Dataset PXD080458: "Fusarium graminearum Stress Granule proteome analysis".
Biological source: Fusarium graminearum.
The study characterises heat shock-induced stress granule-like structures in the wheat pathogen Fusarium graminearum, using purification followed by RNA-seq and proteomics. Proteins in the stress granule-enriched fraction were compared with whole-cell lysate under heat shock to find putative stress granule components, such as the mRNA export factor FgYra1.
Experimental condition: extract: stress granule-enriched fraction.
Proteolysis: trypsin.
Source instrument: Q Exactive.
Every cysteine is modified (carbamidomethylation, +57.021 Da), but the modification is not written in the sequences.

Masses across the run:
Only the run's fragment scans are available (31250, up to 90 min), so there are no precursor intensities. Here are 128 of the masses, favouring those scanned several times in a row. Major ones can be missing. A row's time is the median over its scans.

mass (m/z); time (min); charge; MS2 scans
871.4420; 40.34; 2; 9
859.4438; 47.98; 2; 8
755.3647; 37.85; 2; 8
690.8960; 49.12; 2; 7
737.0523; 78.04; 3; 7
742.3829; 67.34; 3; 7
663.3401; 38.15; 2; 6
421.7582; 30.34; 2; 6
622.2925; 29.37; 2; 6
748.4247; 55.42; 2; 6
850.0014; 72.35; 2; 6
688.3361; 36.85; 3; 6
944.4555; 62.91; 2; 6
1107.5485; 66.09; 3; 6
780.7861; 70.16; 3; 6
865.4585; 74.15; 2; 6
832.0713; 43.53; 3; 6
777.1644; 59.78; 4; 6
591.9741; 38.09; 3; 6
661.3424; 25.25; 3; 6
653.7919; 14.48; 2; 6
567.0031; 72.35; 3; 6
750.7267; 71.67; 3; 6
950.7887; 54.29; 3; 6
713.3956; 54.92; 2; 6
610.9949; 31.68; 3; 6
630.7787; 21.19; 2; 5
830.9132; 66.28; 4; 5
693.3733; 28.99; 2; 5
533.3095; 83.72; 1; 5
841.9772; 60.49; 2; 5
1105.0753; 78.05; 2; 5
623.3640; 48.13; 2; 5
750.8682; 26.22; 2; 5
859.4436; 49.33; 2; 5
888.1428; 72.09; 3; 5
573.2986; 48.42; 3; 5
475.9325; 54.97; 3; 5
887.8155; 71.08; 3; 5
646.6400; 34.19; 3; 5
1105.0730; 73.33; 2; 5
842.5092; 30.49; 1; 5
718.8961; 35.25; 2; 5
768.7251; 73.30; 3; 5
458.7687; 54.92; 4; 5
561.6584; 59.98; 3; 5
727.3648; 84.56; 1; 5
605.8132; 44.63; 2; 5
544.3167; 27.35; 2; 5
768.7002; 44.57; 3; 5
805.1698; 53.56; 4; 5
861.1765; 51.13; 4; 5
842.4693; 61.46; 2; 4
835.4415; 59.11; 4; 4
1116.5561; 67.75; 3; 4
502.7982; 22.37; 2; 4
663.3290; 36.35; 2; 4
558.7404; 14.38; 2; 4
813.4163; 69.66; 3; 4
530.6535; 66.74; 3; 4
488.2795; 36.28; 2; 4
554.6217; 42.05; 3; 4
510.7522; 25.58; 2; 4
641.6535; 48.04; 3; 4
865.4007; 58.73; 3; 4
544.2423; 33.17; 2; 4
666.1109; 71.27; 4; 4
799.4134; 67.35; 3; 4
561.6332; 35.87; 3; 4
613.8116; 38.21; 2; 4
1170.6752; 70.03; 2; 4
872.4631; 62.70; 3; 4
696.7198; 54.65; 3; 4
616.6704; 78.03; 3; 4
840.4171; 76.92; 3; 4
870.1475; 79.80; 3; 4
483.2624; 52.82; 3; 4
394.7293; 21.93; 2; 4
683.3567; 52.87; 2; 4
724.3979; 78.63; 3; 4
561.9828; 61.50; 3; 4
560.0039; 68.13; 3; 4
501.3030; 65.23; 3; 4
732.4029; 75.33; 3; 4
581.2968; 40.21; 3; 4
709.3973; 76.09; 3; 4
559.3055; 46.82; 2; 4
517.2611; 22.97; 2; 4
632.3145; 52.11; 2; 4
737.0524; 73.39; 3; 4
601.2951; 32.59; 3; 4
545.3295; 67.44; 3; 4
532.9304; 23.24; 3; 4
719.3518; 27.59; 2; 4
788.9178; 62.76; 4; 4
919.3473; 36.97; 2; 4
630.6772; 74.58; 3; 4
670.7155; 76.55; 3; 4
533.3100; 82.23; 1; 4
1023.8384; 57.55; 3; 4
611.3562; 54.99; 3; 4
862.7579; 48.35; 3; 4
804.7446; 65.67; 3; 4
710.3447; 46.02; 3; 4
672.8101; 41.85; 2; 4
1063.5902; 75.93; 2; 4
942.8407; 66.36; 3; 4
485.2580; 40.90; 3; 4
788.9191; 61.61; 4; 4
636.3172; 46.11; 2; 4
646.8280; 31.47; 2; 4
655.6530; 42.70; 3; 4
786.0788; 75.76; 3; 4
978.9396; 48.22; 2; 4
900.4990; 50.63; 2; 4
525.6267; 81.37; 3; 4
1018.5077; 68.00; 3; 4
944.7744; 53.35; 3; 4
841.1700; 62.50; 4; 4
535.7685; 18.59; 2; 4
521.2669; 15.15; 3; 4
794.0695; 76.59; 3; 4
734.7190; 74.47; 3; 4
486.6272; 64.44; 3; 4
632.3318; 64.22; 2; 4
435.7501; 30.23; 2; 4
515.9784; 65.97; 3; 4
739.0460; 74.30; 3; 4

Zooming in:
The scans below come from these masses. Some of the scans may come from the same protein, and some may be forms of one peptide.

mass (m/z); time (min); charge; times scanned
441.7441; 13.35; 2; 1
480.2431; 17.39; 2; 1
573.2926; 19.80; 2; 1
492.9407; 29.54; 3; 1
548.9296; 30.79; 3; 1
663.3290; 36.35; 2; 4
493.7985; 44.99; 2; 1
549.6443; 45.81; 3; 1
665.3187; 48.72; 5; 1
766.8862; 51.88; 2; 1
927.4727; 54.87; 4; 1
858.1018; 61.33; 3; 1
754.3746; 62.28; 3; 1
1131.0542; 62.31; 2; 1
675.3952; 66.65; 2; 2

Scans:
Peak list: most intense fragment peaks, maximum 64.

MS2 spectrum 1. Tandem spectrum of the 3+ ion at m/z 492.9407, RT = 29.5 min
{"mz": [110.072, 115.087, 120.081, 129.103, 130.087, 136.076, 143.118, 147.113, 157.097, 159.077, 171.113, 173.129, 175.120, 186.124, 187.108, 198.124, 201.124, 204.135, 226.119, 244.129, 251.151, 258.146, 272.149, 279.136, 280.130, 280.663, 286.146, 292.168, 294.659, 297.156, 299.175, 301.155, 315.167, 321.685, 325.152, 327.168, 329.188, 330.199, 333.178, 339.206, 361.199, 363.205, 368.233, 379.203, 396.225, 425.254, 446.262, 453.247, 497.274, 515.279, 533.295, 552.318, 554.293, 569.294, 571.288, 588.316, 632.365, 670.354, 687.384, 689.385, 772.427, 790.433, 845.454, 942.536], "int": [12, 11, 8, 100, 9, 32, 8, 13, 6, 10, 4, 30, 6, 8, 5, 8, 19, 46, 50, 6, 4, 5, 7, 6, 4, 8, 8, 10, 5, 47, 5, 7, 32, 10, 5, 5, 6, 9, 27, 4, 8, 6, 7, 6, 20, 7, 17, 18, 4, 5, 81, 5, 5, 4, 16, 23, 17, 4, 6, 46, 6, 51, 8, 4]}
Putative peptide: YKPQAVTGVSLEGK (very high, 99%)
Source protein: Uncharacterized protein (FUG_LOCUS230215, A0A2H3G7M4, Gibberella zeae)
Fragment matches: 147.113: y1; 204.135: y2; 333.178: y3; 446.262: y4; 533.295: y5; 632.365: y6; 689.385: y7; 790.433: y8; 292.168: b2; 588.316: b5; 294.659: b5^2; 687.384: b6; 845.454: b8; 129.103: y1-H2O; 130.087: y1-NH3; 186.124: y2-H2O; 187.108: y2-NH3; 315.167: y3-H2O; 515.279: y5-H2O; 258.146: y5-H2O^2; 772.427: y8-H2O; 942.536: y10-H2O; 571.288: b5-NH3; 286.146: b5-NH3^2; 670.354: b6-NH3; 143.118: internal AV-CO; 157.097: internal GV; 159.077: internal TG; 171.113: internal AV; 173.129: internal VT-CO; 198.124: internal PQ-CO; 201.124: internal VT; 226.119: internal PQ; 244.129: internal GVS; 297.156: internal PQA; 299.175: internal QAV; 396.225: internal PQAV; 425.254: internal KPQA; 497.274: internal PQAVT; 554.293: internal PQAVTG; 136.076: immonium Y

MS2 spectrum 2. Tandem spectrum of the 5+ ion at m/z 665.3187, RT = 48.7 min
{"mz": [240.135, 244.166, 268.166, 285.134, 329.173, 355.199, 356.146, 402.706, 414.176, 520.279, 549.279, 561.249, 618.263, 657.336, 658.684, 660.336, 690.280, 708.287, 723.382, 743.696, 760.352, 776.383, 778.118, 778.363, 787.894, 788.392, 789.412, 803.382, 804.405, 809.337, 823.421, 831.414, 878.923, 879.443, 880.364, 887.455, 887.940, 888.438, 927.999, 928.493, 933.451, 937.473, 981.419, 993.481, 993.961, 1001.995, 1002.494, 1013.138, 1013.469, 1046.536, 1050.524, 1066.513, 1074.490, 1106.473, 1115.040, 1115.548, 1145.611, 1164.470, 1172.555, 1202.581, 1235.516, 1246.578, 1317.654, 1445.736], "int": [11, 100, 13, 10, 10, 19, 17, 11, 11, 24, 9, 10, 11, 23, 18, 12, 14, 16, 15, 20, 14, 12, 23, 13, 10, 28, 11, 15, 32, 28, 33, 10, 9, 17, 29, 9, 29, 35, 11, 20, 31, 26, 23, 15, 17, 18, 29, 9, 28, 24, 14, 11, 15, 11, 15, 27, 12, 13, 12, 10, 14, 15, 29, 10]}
Putative peptide: ITATSDDKFDPEEVEAEKGDVLEFHFEPK (very high, 99%)
Source protein: Phytocyanin domain-containing protein (MDCFG202_LOCUS369395, A0A9N8WUM7, Gibberella zeae)
Fragment matches: 244.166: y2; 520.279: y4; 657.336: y5; 329.173: y5^2; 804.405: y6; 402.706: y6^2; 933.451: y7; 1046.536: y8; 1145.611: y9; 1317.654: y11; 1445.736: y12; 723.382: y12^2; 787.894: y13^2; 823.421: y14^2; 549.279: y14^3; 887.940: y15^2; 937.473: y16^2; 1001.995: y17^2; 1066.513: y18^2; 1115.040: y19^2; 743.696: y19^3; 1172.555: y20^2; 1013.138: y26^3; 355.199: y3-H2O; 878.923: y15-H2O^2; 993.481: y17-NH3^2; 268.166: b3-H2O; 285.134: internal FH; 356.146: internal PEE; 414.176: internal EFH; 561.249: internal EFHF; 888.438: y15^2 13C; 1002.494: y17^2 13C; 1013.469: y26^3 13C; 1115.548: y19^2 13C

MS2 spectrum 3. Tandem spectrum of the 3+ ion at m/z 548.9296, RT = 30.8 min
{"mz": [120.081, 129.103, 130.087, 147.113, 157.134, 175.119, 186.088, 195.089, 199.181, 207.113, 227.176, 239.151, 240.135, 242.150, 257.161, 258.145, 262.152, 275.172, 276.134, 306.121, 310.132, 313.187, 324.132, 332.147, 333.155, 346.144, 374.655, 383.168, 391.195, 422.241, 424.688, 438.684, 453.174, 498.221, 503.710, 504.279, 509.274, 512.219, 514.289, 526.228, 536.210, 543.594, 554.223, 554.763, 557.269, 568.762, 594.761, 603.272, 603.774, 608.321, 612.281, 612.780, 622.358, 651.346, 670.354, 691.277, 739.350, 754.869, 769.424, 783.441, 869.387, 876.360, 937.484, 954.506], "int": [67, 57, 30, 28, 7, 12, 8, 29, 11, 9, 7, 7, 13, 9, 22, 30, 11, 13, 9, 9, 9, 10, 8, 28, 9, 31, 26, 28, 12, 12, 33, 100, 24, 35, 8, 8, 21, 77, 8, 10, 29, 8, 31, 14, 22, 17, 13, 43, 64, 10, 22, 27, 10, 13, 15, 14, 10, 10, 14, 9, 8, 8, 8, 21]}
Putative peptide: HGEETHGQFLSFQK (very high, 99%)
Source protein: Uncharacterized protein (FUG_LOCUS230215, A0A2H3G7M4, Gibberella zeae)
Fragment matches: 147.113: y1; 275.172: y2; 422.241: y3; 509.274: y4; 622.358: y5; 769.424: y6; 954.506: y8; 195.089: b2; 324.132: b3; 453.174: b4; 554.223: b5; 691.277: b6; 346.144: b6^2; 374.655: b7^2; 876.360: b8; 438.684: b8^2; 512.219: b9^2; 568.762: b10^2; 612.281: b11^2; 129.103: y1-H2O; 130.087: y1-NH3; 257.161: y2-H2O; 258.145: y2-NH3; 937.484: y8-NH3; 306.121: b3-H2O; 536.210: b5-H2O; 503.710: b9-NH3^2; 603.272: b11-H2O^2; 526.228: a5; 186.088: internal GQ; 276.134: internal QF; 333.155: internal GQF; 120.081: immonium F; 603.774: b11-H2O^2 13C; 612.780: b11^2 13C

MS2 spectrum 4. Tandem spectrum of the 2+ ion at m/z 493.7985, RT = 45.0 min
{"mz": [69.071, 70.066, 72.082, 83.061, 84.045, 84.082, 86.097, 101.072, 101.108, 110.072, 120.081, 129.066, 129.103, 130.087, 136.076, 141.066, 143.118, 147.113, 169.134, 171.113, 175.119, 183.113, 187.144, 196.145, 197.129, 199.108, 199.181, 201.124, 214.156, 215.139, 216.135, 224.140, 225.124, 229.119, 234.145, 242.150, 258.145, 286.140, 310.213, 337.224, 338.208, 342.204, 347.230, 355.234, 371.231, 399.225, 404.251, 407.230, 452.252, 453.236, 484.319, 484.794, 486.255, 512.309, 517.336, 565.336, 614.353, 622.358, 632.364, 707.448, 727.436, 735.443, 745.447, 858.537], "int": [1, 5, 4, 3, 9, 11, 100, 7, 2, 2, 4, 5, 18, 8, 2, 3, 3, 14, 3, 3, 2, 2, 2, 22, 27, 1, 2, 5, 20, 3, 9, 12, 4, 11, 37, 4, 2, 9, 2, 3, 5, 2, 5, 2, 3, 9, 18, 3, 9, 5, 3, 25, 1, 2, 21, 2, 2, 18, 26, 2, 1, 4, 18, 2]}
Putative peptide: QLLDLGISK (very high, 99%)
Source protein: Uncharacterized protein (FUG_LOCUS230215, A0A2H3G7M4, Gibberella zeae)
Fragment matches: 147.113: y1; 234.145: y2; 347.230: y3; 404.251: y4; 517.336: y5; 632.364: y6; 745.447: y7; 858.537: y8; 242.150: b2; 355.234: b3; 129.103: y1-H2O; 130.087: y1-NH3; 216.135: y2-H2O; 614.353: y6-H2O; 727.436: y7-H2O; 224.140: b2-H2O; 225.124: b2-NH3; 337.224: b3-H2O; 338.208: b3-NH3; 452.252: b4-H2O; 453.236: b4-NH3; 565.336: b5-H2O; 622.358: b6-H2O; 735.443: b7-H2O; 101.072: a1; 214.156: a2; 484.794: prec-H2O^2; 143.118: internal LG-CO; 171.113: internal LG; 183.113: internal IS-H2O; 201.124: internal IS; 229.119: internal LD; 258.145: internal GIS; 286.140: internal DLG; 342.204: internal LLD; 371.231: internal LGIS; 399.225: internal LDLG; 84.045: immonium Q-NH3; 84.082: immonium K-NH3; 86.097: immonium L/I; 101.108: immonium K

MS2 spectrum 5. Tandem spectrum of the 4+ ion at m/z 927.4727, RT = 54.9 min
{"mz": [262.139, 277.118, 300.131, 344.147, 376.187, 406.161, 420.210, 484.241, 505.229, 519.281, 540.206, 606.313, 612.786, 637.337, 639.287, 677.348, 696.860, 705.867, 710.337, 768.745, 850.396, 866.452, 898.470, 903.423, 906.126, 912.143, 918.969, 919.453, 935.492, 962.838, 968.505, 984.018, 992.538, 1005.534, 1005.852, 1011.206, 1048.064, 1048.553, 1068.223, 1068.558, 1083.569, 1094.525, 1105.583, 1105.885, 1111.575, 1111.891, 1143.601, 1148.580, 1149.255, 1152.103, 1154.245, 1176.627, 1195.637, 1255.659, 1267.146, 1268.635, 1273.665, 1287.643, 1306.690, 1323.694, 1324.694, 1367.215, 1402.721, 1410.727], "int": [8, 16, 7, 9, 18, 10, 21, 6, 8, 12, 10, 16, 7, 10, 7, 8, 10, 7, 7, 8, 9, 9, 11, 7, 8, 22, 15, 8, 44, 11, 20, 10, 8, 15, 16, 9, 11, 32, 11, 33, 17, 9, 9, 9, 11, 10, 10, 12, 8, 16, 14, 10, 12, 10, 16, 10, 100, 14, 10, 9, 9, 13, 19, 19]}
Putative peptide: VFEEGNQVASLTEHAGAATALSLHPSGEILASVGTDK (very high, 99%)
Source protein: Pre-mRNA-processing factor 19 (FG02706.1, I1RG57, Gibberella zeae)
Fragment matches: 262.139: y2; 420.210: y4; 519.281: y5; 606.313: y6; 677.348: y7; 1176.627: y12; 1273.665: y13; 637.337: y13^2; 1410.727: y14; 705.867: y14^2; 984.018: y20^2; 1048.064: y22^2; 1083.569: y23^2; 1152.103: y24^2; 1267.146: y26^2; 1323.694: y27^2; 1367.215: y28^2; 1402.721: y29^2; 935.492: y29^3; 968.505: y30^3; 1011.206: y31^3; 1068.223: y33^3; 1154.245: y35^3; 376.187: b3; 505.229: b4; 903.423: b8; 1149.255: b35^3; 1255.659: y13-H2O; 696.860: y14-H2O^2; 1143.601: y24-NH3^2; 277.118: internal FE; 300.131: internal GNQ; 406.161: internal FEE; 484.241: internal PSGEI; 1068.558: y33^3 13C

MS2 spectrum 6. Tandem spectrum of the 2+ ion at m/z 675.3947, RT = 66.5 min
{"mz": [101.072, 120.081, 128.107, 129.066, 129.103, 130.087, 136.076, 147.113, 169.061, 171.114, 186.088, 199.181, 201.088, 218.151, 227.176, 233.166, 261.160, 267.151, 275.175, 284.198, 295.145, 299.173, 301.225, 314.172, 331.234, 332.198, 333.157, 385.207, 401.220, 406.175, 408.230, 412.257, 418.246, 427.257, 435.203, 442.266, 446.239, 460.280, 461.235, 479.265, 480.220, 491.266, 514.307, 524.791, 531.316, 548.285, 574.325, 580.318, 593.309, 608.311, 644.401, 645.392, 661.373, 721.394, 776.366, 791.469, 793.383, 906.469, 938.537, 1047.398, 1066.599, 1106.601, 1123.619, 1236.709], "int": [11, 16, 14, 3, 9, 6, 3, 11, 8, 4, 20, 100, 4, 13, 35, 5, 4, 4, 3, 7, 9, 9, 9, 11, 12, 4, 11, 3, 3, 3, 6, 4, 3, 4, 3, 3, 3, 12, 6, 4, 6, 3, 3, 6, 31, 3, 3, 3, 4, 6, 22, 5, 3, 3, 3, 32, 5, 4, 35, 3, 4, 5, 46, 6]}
Putative peptide: LLGQFFIAELAK (very high, 99%)
Source protein: Uncharacterized protein (FUG_LOCUS230215, A0A2H3G7M4, Gibberella zeae)
Fragment matches: 147.113: y1; 218.151: y2; 331.234: y3; 460.280: y4; 531.316: y5; 644.401: y6; 791.469: y7; 938.537: y8; 1066.599: y9; 1123.619: y10; 1236.709: y11; 227.176: b2; 284.198: b3; 412.257: b4; 129.103: y1-H2O; 130.087: y1-NH3; 442.266: y4-H2O; 524.791: y9-H2O^2; 1106.601: y10-NH3; 199.181: a2; 171.114: internal LG; 186.088: internal GQ; 201.088: internal AE; 233.166: internal FI-CO; 261.160: internal FI; 267.151: internal FF-CO; 295.145: internal FF; 299.173: internal LGQ; 314.172: internal IAE; 332.198: internal FIA; 333.157: internal GQF; 385.207: internal AELA; 408.230: internal FFI; 427.257: internal IAEL; 446.239: internal LGQF; 479.265: internal FFIA; 101.072: immonium Q; 120.081: immonium F

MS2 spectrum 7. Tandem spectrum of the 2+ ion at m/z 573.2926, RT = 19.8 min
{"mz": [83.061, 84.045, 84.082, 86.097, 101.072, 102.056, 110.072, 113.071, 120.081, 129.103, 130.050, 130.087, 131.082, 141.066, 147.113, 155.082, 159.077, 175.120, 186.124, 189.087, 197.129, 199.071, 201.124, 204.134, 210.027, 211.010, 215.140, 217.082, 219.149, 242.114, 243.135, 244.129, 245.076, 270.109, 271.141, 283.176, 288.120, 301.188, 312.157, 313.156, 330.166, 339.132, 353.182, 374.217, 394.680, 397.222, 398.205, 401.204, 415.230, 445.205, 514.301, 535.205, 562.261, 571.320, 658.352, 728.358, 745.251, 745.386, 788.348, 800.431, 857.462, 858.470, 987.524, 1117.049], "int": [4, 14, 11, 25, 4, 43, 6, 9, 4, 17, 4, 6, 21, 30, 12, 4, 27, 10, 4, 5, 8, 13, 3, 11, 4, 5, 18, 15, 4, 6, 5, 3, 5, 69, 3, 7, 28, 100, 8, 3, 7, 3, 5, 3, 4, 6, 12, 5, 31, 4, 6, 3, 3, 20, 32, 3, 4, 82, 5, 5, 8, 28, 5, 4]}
Putative peptide: ASELSSGVNPGK (very high, 99%)
Source protein: Phytocyanin domain-containing protein (MDCFG202_LOCUS369395, A0A9N8WUM7, Gibberella zeae)
Fragment matches: 147.113: y1; 204.134: y2; 301.188: y3; 415.230: y4; 514.301: y5; 571.320: y6; 658.352: y7; 745.386: y8; 858.470: y9; 159.077: b2; 288.120: b3; 401.204: b4; 129.103: y1-H2O; 130.087: y1-NH3; 186.124: y2-H2O; 283.176: y3-H2O; 397.222: y4-H2O; 398.205: y4-NH3; 728.358: y8-NH3; 141.066: b2-H2O; 270.109: b3-H2O; 131.082: a2; 155.082: internal PG; 189.087: internal SE-CO; 199.071: internal SE-H2O; 201.124: internal LS; 215.140: internal EL-CO; 217.082: internal SE; 243.135: internal EL; 244.129: internal SGV; 271.141: internal GVN; 312.157: internal SEL-H2O; 330.166: internal SEL; 84.045: immonium E-H2O; 84.082: immonium K-NH3; 86.097: immonium L/I; 102.056: immonium E

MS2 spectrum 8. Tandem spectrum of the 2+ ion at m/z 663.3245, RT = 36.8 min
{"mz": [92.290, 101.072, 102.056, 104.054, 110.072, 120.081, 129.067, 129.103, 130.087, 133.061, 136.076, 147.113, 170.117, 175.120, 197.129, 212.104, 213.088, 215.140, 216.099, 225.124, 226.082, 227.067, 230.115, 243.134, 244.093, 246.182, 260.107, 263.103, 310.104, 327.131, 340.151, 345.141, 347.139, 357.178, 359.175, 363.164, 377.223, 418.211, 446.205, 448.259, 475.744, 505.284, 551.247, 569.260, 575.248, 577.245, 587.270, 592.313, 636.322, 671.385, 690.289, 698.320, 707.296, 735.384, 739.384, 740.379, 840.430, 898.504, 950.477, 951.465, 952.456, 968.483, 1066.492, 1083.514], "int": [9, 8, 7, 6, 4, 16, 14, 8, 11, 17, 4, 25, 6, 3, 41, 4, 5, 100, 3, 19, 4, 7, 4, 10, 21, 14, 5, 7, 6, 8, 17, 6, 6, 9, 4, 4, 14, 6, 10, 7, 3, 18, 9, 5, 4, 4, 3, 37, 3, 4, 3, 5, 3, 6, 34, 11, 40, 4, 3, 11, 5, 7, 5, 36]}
Putative peptide: EIDQTFSGAMVK (very high, 99%)
Source protein: Uncharacterized protein (FUG_LOCUS230215, A0A2H3G7M4, Gibberella zeae)
Fragment matches: 147.113: y1; 246.182: y2; 377.223: y3; 448.259: y4; 505.284: y5; 592.313: y6; 739.384: y7; 840.430: y8; 968.483: y9; 1083.514: y10; 243.134: b2; 587.270: b5; 129.103: y1-H2O; 130.087: y1-NH3; 950.477: y9-H2O; 951.465: y9-NH3; 475.744: y9-H2O^2; 1066.492: y10-NH3; 225.124: b2-H2O; 340.151: b3-H2O; 569.260: b5-H2O; 102.056: a1; 215.140: a2; 129.067: internal GA; 212.104: internal QT-H2O; 216.099: internal SGA; 230.115: internal QT; 244.093: internal DQ; 260.107: internal GAM; 327.131: internal DQT-H2O; 345.141: internal DQT; 347.139: internal SGAM; 357.178: internal IDQ; 359.175: internal GAMV; 363.164: internal FSGA; 101.072: immonium Q; 104.054: immonium M; 120.081: immonium F

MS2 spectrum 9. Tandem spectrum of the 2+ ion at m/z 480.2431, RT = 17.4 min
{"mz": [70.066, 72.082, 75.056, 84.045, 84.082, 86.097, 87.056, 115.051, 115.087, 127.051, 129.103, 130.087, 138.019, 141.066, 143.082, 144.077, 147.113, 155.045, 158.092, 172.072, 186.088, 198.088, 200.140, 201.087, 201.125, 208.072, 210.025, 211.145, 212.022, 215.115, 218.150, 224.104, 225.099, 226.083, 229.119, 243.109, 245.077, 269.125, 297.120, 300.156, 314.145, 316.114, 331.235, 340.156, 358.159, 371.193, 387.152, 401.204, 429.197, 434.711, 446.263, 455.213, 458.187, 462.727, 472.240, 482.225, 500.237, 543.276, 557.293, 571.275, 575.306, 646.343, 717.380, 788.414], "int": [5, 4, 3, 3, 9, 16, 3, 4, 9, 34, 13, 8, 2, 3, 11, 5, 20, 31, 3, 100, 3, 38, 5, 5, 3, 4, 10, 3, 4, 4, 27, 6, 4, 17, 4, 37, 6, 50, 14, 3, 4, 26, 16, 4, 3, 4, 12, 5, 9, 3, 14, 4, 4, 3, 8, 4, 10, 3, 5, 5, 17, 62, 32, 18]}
Putative peptide: GNAAAEDLAK (very high, 99%)
Source protein: Uncharacterized protein (FUG_LOCUS230215, A0A2H3G7M4, Gibberella zeae)
Fragment matches: 147.113: y1; 218.150: y2; 331.235: y3; 446.263: y4; 575.306: y5; 646.343: y6; 717.380: y7; 788.414: y8; 172.072: b2; 243.109: b3; 314.145: b4; 129.103: y1-H2O; 130.087: y1-NH3; 200.140: y2-H2O; 201.125: y2-NH3; 557.293: y5-H2O; 155.045: b2-NH3; 225.099: b3-H2O; 226.083: b3-NH3; 297.120: b4-NH3; 144.077: a2; 215.115: a3; 115.087: internal AA-CO; 143.082: internal AA; 158.092: internal NA-CO; 186.088: internal NA; 201.087: internal AE; 229.119: internal DL; 245.077: internal ED; 300.156: internal DLA; 316.114: internal AED; 358.159: internal EDL; 387.152: internal AAED; 429.197: internal AEDL; 84.045: immonium E-H2O; 84.082: immonium K-NH3; 86.097: immonium L/I; 87.056: immonium N

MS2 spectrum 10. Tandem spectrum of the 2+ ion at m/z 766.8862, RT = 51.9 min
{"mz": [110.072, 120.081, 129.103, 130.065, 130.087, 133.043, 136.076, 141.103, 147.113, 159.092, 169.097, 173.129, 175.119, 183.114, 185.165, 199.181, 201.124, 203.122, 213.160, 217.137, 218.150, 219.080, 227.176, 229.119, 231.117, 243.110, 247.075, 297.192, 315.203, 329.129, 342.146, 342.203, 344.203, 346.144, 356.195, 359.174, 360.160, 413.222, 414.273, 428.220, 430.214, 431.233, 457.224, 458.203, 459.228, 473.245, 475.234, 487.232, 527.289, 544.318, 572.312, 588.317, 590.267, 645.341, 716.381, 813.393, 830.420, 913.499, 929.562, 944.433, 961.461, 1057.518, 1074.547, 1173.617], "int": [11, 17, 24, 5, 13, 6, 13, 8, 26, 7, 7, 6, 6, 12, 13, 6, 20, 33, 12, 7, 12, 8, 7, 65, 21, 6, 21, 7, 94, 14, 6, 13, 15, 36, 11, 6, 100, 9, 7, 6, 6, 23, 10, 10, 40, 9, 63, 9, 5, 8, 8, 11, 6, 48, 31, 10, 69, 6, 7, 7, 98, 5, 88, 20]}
Putative peptide: LDMVLMNAGLCPAK (very high, 99%)
Source protein: Uncharacterized protein (FUG_LOCUS230215, A0A2H3G7M4, Gibberella zeae)
Fragment matches: 147.113: y1; 218.150: y2; 315.203: y3; 475.234: y4; 588.317: y5; 645.341: y6; 716.381: y7; 830.420: y8; 961.461: y9; 1074.547: y10; 1173.617: y11; 229.119: b2; 360.160: b3; 459.228: b4; 572.312: b5; 129.103: y1-H2O; 130.087: y1-NH3; 297.192: y3-H2O; 457.224: y4-H2O; 458.203: y4-NH3; 813.393: y8-NH3; 944.433: y9-NH3; 1057.518: y10-NH3; 342.146: b3-H2O; 201.124: a2; 431.233: a4; 544.318: a5; 141.103: internal PA-CO; 169.097: internal PA; 185.165: internal VL-CO; 203.122: internal MV-CO; 213.160: internal VL; 219.080: internal DM-CO; 231.117: internal MV; 243.110: internal NAG; 247.075: internal DM; 329.129: internal CPA; 344.203: internal MVL; 346.144: internal DMV; 356.195: internal NAGL; 359.174: internal LMN; 430.214: internal LMNA; 133.043: immonium C(cam)

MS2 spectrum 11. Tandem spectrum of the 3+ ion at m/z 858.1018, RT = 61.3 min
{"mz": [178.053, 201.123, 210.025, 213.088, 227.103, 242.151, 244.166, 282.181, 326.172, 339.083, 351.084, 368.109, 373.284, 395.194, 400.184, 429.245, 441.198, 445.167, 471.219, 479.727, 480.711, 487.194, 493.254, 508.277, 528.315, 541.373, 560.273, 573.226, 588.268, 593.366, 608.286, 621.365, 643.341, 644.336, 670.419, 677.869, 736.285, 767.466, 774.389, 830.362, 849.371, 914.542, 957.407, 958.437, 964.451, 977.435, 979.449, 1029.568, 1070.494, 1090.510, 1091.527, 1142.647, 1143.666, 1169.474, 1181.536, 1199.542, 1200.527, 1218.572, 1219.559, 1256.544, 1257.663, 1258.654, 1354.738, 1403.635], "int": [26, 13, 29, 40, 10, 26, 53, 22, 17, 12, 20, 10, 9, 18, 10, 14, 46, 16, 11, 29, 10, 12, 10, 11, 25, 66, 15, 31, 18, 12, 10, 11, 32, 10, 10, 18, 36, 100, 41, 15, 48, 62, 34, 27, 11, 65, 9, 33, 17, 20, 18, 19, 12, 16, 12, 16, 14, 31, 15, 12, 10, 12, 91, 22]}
Putative peptide: FCHQYLQLQPDLDFPEPALLK (very high, 99%)
Source protein: Protein-lysine N-methyltransferase EFM3 (FUG_LOCUS542137, A0A4U9FDH1, Gibberella zeae)
Fragment matches: 373.284: y3; 541.373: y5; 670.419: y6; 767.466: y7; 914.542: y8; 1029.568: y9; 1142.647: y10; 1257.663: y11; 1354.738: y12; 677.869: y12^2; 445.167: b3; 573.226: b4; 736.285: b5; 849.371: b6; 977.435: b7; 1090.510: b8; 1218.572: b9; 480.711: b7-NH3^2; 1091.527: b18-H2O^2; 213.088: internal PD; 227.103: internal PE; 242.151: internal LQ; 282.181: internal PAL; 326.172: internal PDL; 395.194: internal PEPA; 441.198: internal PDLD; 508.277: internal PEPAL; 588.268: internal PDLDF; 621.365: internal PEPALL

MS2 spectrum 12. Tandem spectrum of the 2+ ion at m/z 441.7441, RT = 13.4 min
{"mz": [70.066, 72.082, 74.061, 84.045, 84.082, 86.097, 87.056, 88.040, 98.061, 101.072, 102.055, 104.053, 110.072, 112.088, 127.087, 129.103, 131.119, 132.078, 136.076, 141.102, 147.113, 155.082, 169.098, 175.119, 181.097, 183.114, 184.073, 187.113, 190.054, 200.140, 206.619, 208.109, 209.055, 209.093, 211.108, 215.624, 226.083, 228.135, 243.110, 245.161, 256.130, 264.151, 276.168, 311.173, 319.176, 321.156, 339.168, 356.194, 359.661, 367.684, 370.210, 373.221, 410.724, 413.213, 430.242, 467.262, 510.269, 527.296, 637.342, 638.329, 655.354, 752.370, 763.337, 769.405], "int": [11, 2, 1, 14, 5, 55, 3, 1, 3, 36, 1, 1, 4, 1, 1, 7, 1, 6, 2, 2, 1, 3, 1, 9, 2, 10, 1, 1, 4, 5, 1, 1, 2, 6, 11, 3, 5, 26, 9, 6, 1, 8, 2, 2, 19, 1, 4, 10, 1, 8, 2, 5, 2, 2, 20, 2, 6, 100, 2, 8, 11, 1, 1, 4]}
Putative peptide: LNQPGPTR (very high, 99%)
Source protein: Uncharacterized protein (FUG_LOCUS230215, A0A2H3G7M4, Gibberella zeae)
Fragment matches: 175.119: y1; 276.168: y2; 373.221: y3; 430.242: y4; 215.624: y4^2; 527.296: y5; 264.151: y5^2; 655.354: y6; 769.405: y7; 228.135: b2; 356.194: b3; 510.269: b5; 413.213: y4-NH3; 206.619: y4-H2O^2; 637.342: y6-H2O; 638.329: y6-NH3; 319.176: y6-H2O^2; 752.370: y7-NH3; 211.108: b2-NH3; 339.168: b3-NH3; 200.140: a2; 127.087: internal PG-CO; 155.082: internal PG; 243.110: internal NQ; 256.130: internal GPT; 70.066: immonium P; 74.061: immonium T; 84.045: immonium Q-NH3; 86.097: immonium L/I; 87.056: immonium N; 101.072: immonium Q; 112.088: immonium R-NH3

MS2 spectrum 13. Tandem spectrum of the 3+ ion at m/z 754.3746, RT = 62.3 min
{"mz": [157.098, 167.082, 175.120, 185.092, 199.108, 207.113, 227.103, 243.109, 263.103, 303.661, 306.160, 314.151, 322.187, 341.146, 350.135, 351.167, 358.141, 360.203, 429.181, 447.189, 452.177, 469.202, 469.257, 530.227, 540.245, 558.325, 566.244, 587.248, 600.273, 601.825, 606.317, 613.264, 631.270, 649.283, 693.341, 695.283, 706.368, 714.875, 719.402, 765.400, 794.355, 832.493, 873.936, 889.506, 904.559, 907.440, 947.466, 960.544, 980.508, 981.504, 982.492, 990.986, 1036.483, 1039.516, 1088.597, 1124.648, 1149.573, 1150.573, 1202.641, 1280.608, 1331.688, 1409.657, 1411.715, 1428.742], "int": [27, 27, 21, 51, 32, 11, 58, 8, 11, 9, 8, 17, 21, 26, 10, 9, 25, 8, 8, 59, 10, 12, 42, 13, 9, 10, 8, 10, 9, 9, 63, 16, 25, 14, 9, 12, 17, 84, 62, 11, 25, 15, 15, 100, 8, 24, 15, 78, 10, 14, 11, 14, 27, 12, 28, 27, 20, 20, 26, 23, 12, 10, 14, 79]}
Putative peptide: (+42.01)-AAPSFDTTPENQAGILHFFR (very high, 99%)
Source protein: Uncharacterized protein (FUG_LOCUS230215, A0A2H3G7M4, Gibberella zeae)
Fragment matches: 175.120: y1; 322.187: y2; 469.257: y3; 606.317: y4; 303.661: y4^2; 719.402: y5; 360.203: y5^2; 832.493: y6; 889.506: y7; 960.544: y8; 1088.597: y9; 1202.641: y10; 601.825: y10^2; 1331.688: y11; 1428.742: y12; 714.875: y12^2; 765.400: y13^2; 185.092: b2; 631.270: b6; 1411.715: y12-NH3; 706.368: y12-NH3^2; 167.082: b2-H2O; 351.167: b4-H2O; 613.264: b6-H2O; 157.098: a2; 199.108: internal TP; 227.103: internal PE; 243.109: internal NQ; 263.103: internal FD; 341.146: internal PEN; 350.135: internal SFD; 447.189: internal PSFD; 469.202: internal PENQ; 540.245: internal PENQA; 649.283: internal PSFDTT

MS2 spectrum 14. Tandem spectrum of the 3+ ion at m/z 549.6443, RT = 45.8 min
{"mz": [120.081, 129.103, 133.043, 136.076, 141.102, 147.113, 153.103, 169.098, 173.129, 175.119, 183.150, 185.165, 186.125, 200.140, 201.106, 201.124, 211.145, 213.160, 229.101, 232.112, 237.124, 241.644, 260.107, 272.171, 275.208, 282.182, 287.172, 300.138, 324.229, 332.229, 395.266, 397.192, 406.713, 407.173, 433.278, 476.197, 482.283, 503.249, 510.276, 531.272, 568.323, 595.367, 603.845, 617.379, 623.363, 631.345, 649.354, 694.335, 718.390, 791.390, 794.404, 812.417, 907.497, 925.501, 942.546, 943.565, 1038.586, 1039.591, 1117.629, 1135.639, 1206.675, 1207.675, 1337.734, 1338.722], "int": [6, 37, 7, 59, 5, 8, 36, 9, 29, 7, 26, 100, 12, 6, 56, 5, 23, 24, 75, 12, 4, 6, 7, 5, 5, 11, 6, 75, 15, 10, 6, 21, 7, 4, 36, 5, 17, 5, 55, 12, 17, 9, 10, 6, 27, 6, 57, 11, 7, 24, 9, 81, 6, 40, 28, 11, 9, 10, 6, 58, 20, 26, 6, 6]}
Putative peptide: LVPMAPIIYTDTGKK (very high, 99%)
Source protein: Uncharacterized protein (FUG_LOCUS230215, A0A2H3G7M4, Gibberella zeae)
Fragment matches: 147.113: y1; 275.208: y2; 332.229: y3; 433.278: y4; 649.354: y6; 812.417: y7; 406.713: y7^2; 925.501: y8; 1038.586: y9; 1135.639: y10; 568.323: y10^2; 1206.675: y11; 603.845: y11^2; 213.160: b2; 129.103: y1-H2O; 631.345: y6-H2O; 794.404: y7-H2O; 907.497: y8-H2O; 1117.629: y10-H2O; 185.165: a2; 141.102: internal AP-CO; 169.098: internal AP; 183.150: internal PI-CO; 186.125: internal GK; 201.106: internal PM-CO; 211.145: internal PI; 229.101: internal PM; 282.182: internal API; 287.172: internal TGK; 300.138: internal PMA; 324.229: internal PII; 395.266: internal APII; 397.192: internal PMAP; 510.276: internal PMAPI; 623.363: internal PMAPII; 136.076: immonium Y; 1039.591: y9 13C; 1207.675: y11 13C

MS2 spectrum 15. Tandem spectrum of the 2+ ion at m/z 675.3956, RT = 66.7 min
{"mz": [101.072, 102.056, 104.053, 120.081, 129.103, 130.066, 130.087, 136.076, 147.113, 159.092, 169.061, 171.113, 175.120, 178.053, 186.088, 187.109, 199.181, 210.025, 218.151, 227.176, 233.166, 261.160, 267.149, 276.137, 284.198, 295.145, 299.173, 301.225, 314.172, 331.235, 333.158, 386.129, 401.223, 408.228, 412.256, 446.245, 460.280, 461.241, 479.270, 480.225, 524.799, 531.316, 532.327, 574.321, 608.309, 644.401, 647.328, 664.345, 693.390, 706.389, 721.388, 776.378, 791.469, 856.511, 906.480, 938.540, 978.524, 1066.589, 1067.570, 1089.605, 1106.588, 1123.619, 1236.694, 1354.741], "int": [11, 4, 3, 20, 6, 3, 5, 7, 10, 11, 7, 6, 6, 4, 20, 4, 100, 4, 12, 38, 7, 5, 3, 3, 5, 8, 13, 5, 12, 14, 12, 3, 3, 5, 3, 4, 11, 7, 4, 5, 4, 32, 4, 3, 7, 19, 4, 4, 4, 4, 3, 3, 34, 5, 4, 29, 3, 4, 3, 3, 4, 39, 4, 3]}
The same precursor as scan 6 and at about the same time. The peaks in common include that scan's y4, y5, y6, y7, y8, y9, y10 and y11.
Putative peptide: LLGQFFIAELAK (very high, 99%)
Source protein: Uncharacterized protein (FUG_LOCUS230215, A0A2H3G7M4, Gibberella zeae)
Fragment matches: 147.113: y1; 218.151: y2; 331.235: y3; 460.280: y4; 531.316: y5; 644.401: y6; 791.469: y7; 938.540: y8; 1066.589: y9; 1123.619: y10; 1236.694: y11; 227.176: b2; 284.198: b3; 412.256: b4; 706.389: b6; 129.103: y1-H2O; 130.087: y1-NH3; 524.799: y9-H2O^2; 1106.588: y10-NH3; 199.181: a2; 171.113: internal LG; 186.088: internal GQ; 233.166: internal FI-CO; 261.160: internal FI; 267.149: internal FF-CO; 276.137: internal QF; 295.145: internal FF; 299.173: internal LGQ; 314.172: internal IAE; 333.158: internal GQF; 408.228: internal FFI; 446.245: internal LGQF; 461.241: internal FIAE; 479.270: internal FFIA; 480.225: internal GQFF; 101.072: immonium Q; 102.056: immonium E; 120.081: immonium F

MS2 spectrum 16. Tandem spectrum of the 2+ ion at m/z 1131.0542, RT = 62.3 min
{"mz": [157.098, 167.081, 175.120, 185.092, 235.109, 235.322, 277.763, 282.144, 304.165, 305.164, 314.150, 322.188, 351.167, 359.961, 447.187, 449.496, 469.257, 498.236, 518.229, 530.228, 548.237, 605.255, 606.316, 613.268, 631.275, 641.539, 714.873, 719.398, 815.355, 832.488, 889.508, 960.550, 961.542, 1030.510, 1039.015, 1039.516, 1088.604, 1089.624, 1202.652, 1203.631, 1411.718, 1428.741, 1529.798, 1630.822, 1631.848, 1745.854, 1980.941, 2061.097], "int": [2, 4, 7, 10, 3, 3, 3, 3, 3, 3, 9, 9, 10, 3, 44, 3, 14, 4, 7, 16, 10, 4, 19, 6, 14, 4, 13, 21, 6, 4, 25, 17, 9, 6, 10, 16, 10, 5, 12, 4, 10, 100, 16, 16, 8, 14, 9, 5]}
The same neutral mass as scan 13, in a different charge state and at about the same time. Recurring here: scan 13's y5, y6, y7, y8, y9, y10, y12 and y12^2.
Putative peptide: (+42.01)-AAPSFDTTPENQAGILHFFR (very high, 99%)
Source protein: Uncharacterized protein (FUG_LOCUS230215, A0A2H3G7M4, Gibberella zeae)
Fragment matches: 175.120: y1; 322.188: y2; 469.257: y3; 606.316: y4; 719.398: y5; 832.488: y6; 889.508: y7; 960.550: y8; 1088.604: y9; 1202.652: y10; 1428.741: y12; 714.873: y12^2; 1529.798: y13; 1630.822: y14; 1745.854: y15; 1039.015: y18^2; 185.092: b2; 282.144: b3; 631.275: b6; 305.164: y2-NH3; 1411.718: y12-NH3; 1030.510: y18-NH3^2; 167.081: b2-H2O; 351.167: b4-H2O; 498.236: b5-H2O; 613.268: b6-H2O; 815.355: b8-H2O; 157.098: a2; 235.109: internal SF; 447.187: internal PSFD; 548.237: internal PSFDT; 1039.516: y18^2 13C

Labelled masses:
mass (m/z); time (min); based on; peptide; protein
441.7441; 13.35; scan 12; LNQPGPTR; Uncharacterized protein (A0A2H3G7M4)
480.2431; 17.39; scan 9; GNAAAEDLAK; Uncharacterized protein (A0A2H3G7M4)
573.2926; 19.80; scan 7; ASELSSGVNPGK; Phytocyanin domain-containing protein (A0A9N8WUM7)
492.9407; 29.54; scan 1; YKPQAVTGVSLEGK; Uncharacterized protein (A0A2H3G7M4)
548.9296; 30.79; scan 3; HGEETHGQFLSFQK; Uncharacterized protein (A0A2H3G7M4)
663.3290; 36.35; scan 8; EIDQTFSGAMVK; Uncharacterized protein (A0A2H3G7M4)
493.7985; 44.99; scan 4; QLLDLGISK; Uncharacterized protein (A0A2H3G7M4)
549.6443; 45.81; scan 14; LVPMAPIIYTDTGKK; Uncharacterized protein (A0A2H3G7M4)
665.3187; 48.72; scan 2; ITATSDDKFDPEEVEAEKGDVLEFHFEPK; Phytocyanin domain-containing protein (A0A9N8WUM7)
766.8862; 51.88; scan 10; LDMVLMNAGLCPAK; Uncharacterized protein (A0A2H3G7M4)
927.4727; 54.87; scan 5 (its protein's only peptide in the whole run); VFEEGNQVASLTEHAGAATALSLHPSGEILASVGTDK; Pre-mRNA-processing factor 19 (I1RG57) (rests on one peptide)
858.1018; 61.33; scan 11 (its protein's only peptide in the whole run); FCHQYLQLQPDLDFPEPALLK; Protein-lysine N-methyltransferase EFM3 (A0A4U9FDH1) (rests on one peptide)
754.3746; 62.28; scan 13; (+42.01)-AAPSFDTTPENQAGILHFFR; Uncharacterized protein (A0A2H3G7M4)
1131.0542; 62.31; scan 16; (+42.01)-AAPSFDTTPENQAGILHFFR; Uncharacterized protein (A0A2H3G7M4)
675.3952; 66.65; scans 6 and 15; LLGQFFIAELAK; Uncharacterized protein (A0A2H3G7M4)

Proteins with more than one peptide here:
- Scans 1, 3, 4, 6, 8, 9, 10, 12, 13, 14, 15 and 16: 10 peptides of Uncharacterized protein (FUG_LOCUS230215, A0A2H3G7M4, Gibberella zeae). These scans cover residues 2-21, 26-39, 57-65, 76-85, 122-135, 171-178, 222-233, 258-269 and 293-321 of its 348 residues.
- Scans 2 and 7: 2 peptides of Phytocyanin domain-containing protein (MDCFG202_LOCUS369395, A0A9N8WUM7, Gibberella zeae). These scans cover residues 61-89 and 170-181 of its 238 residues.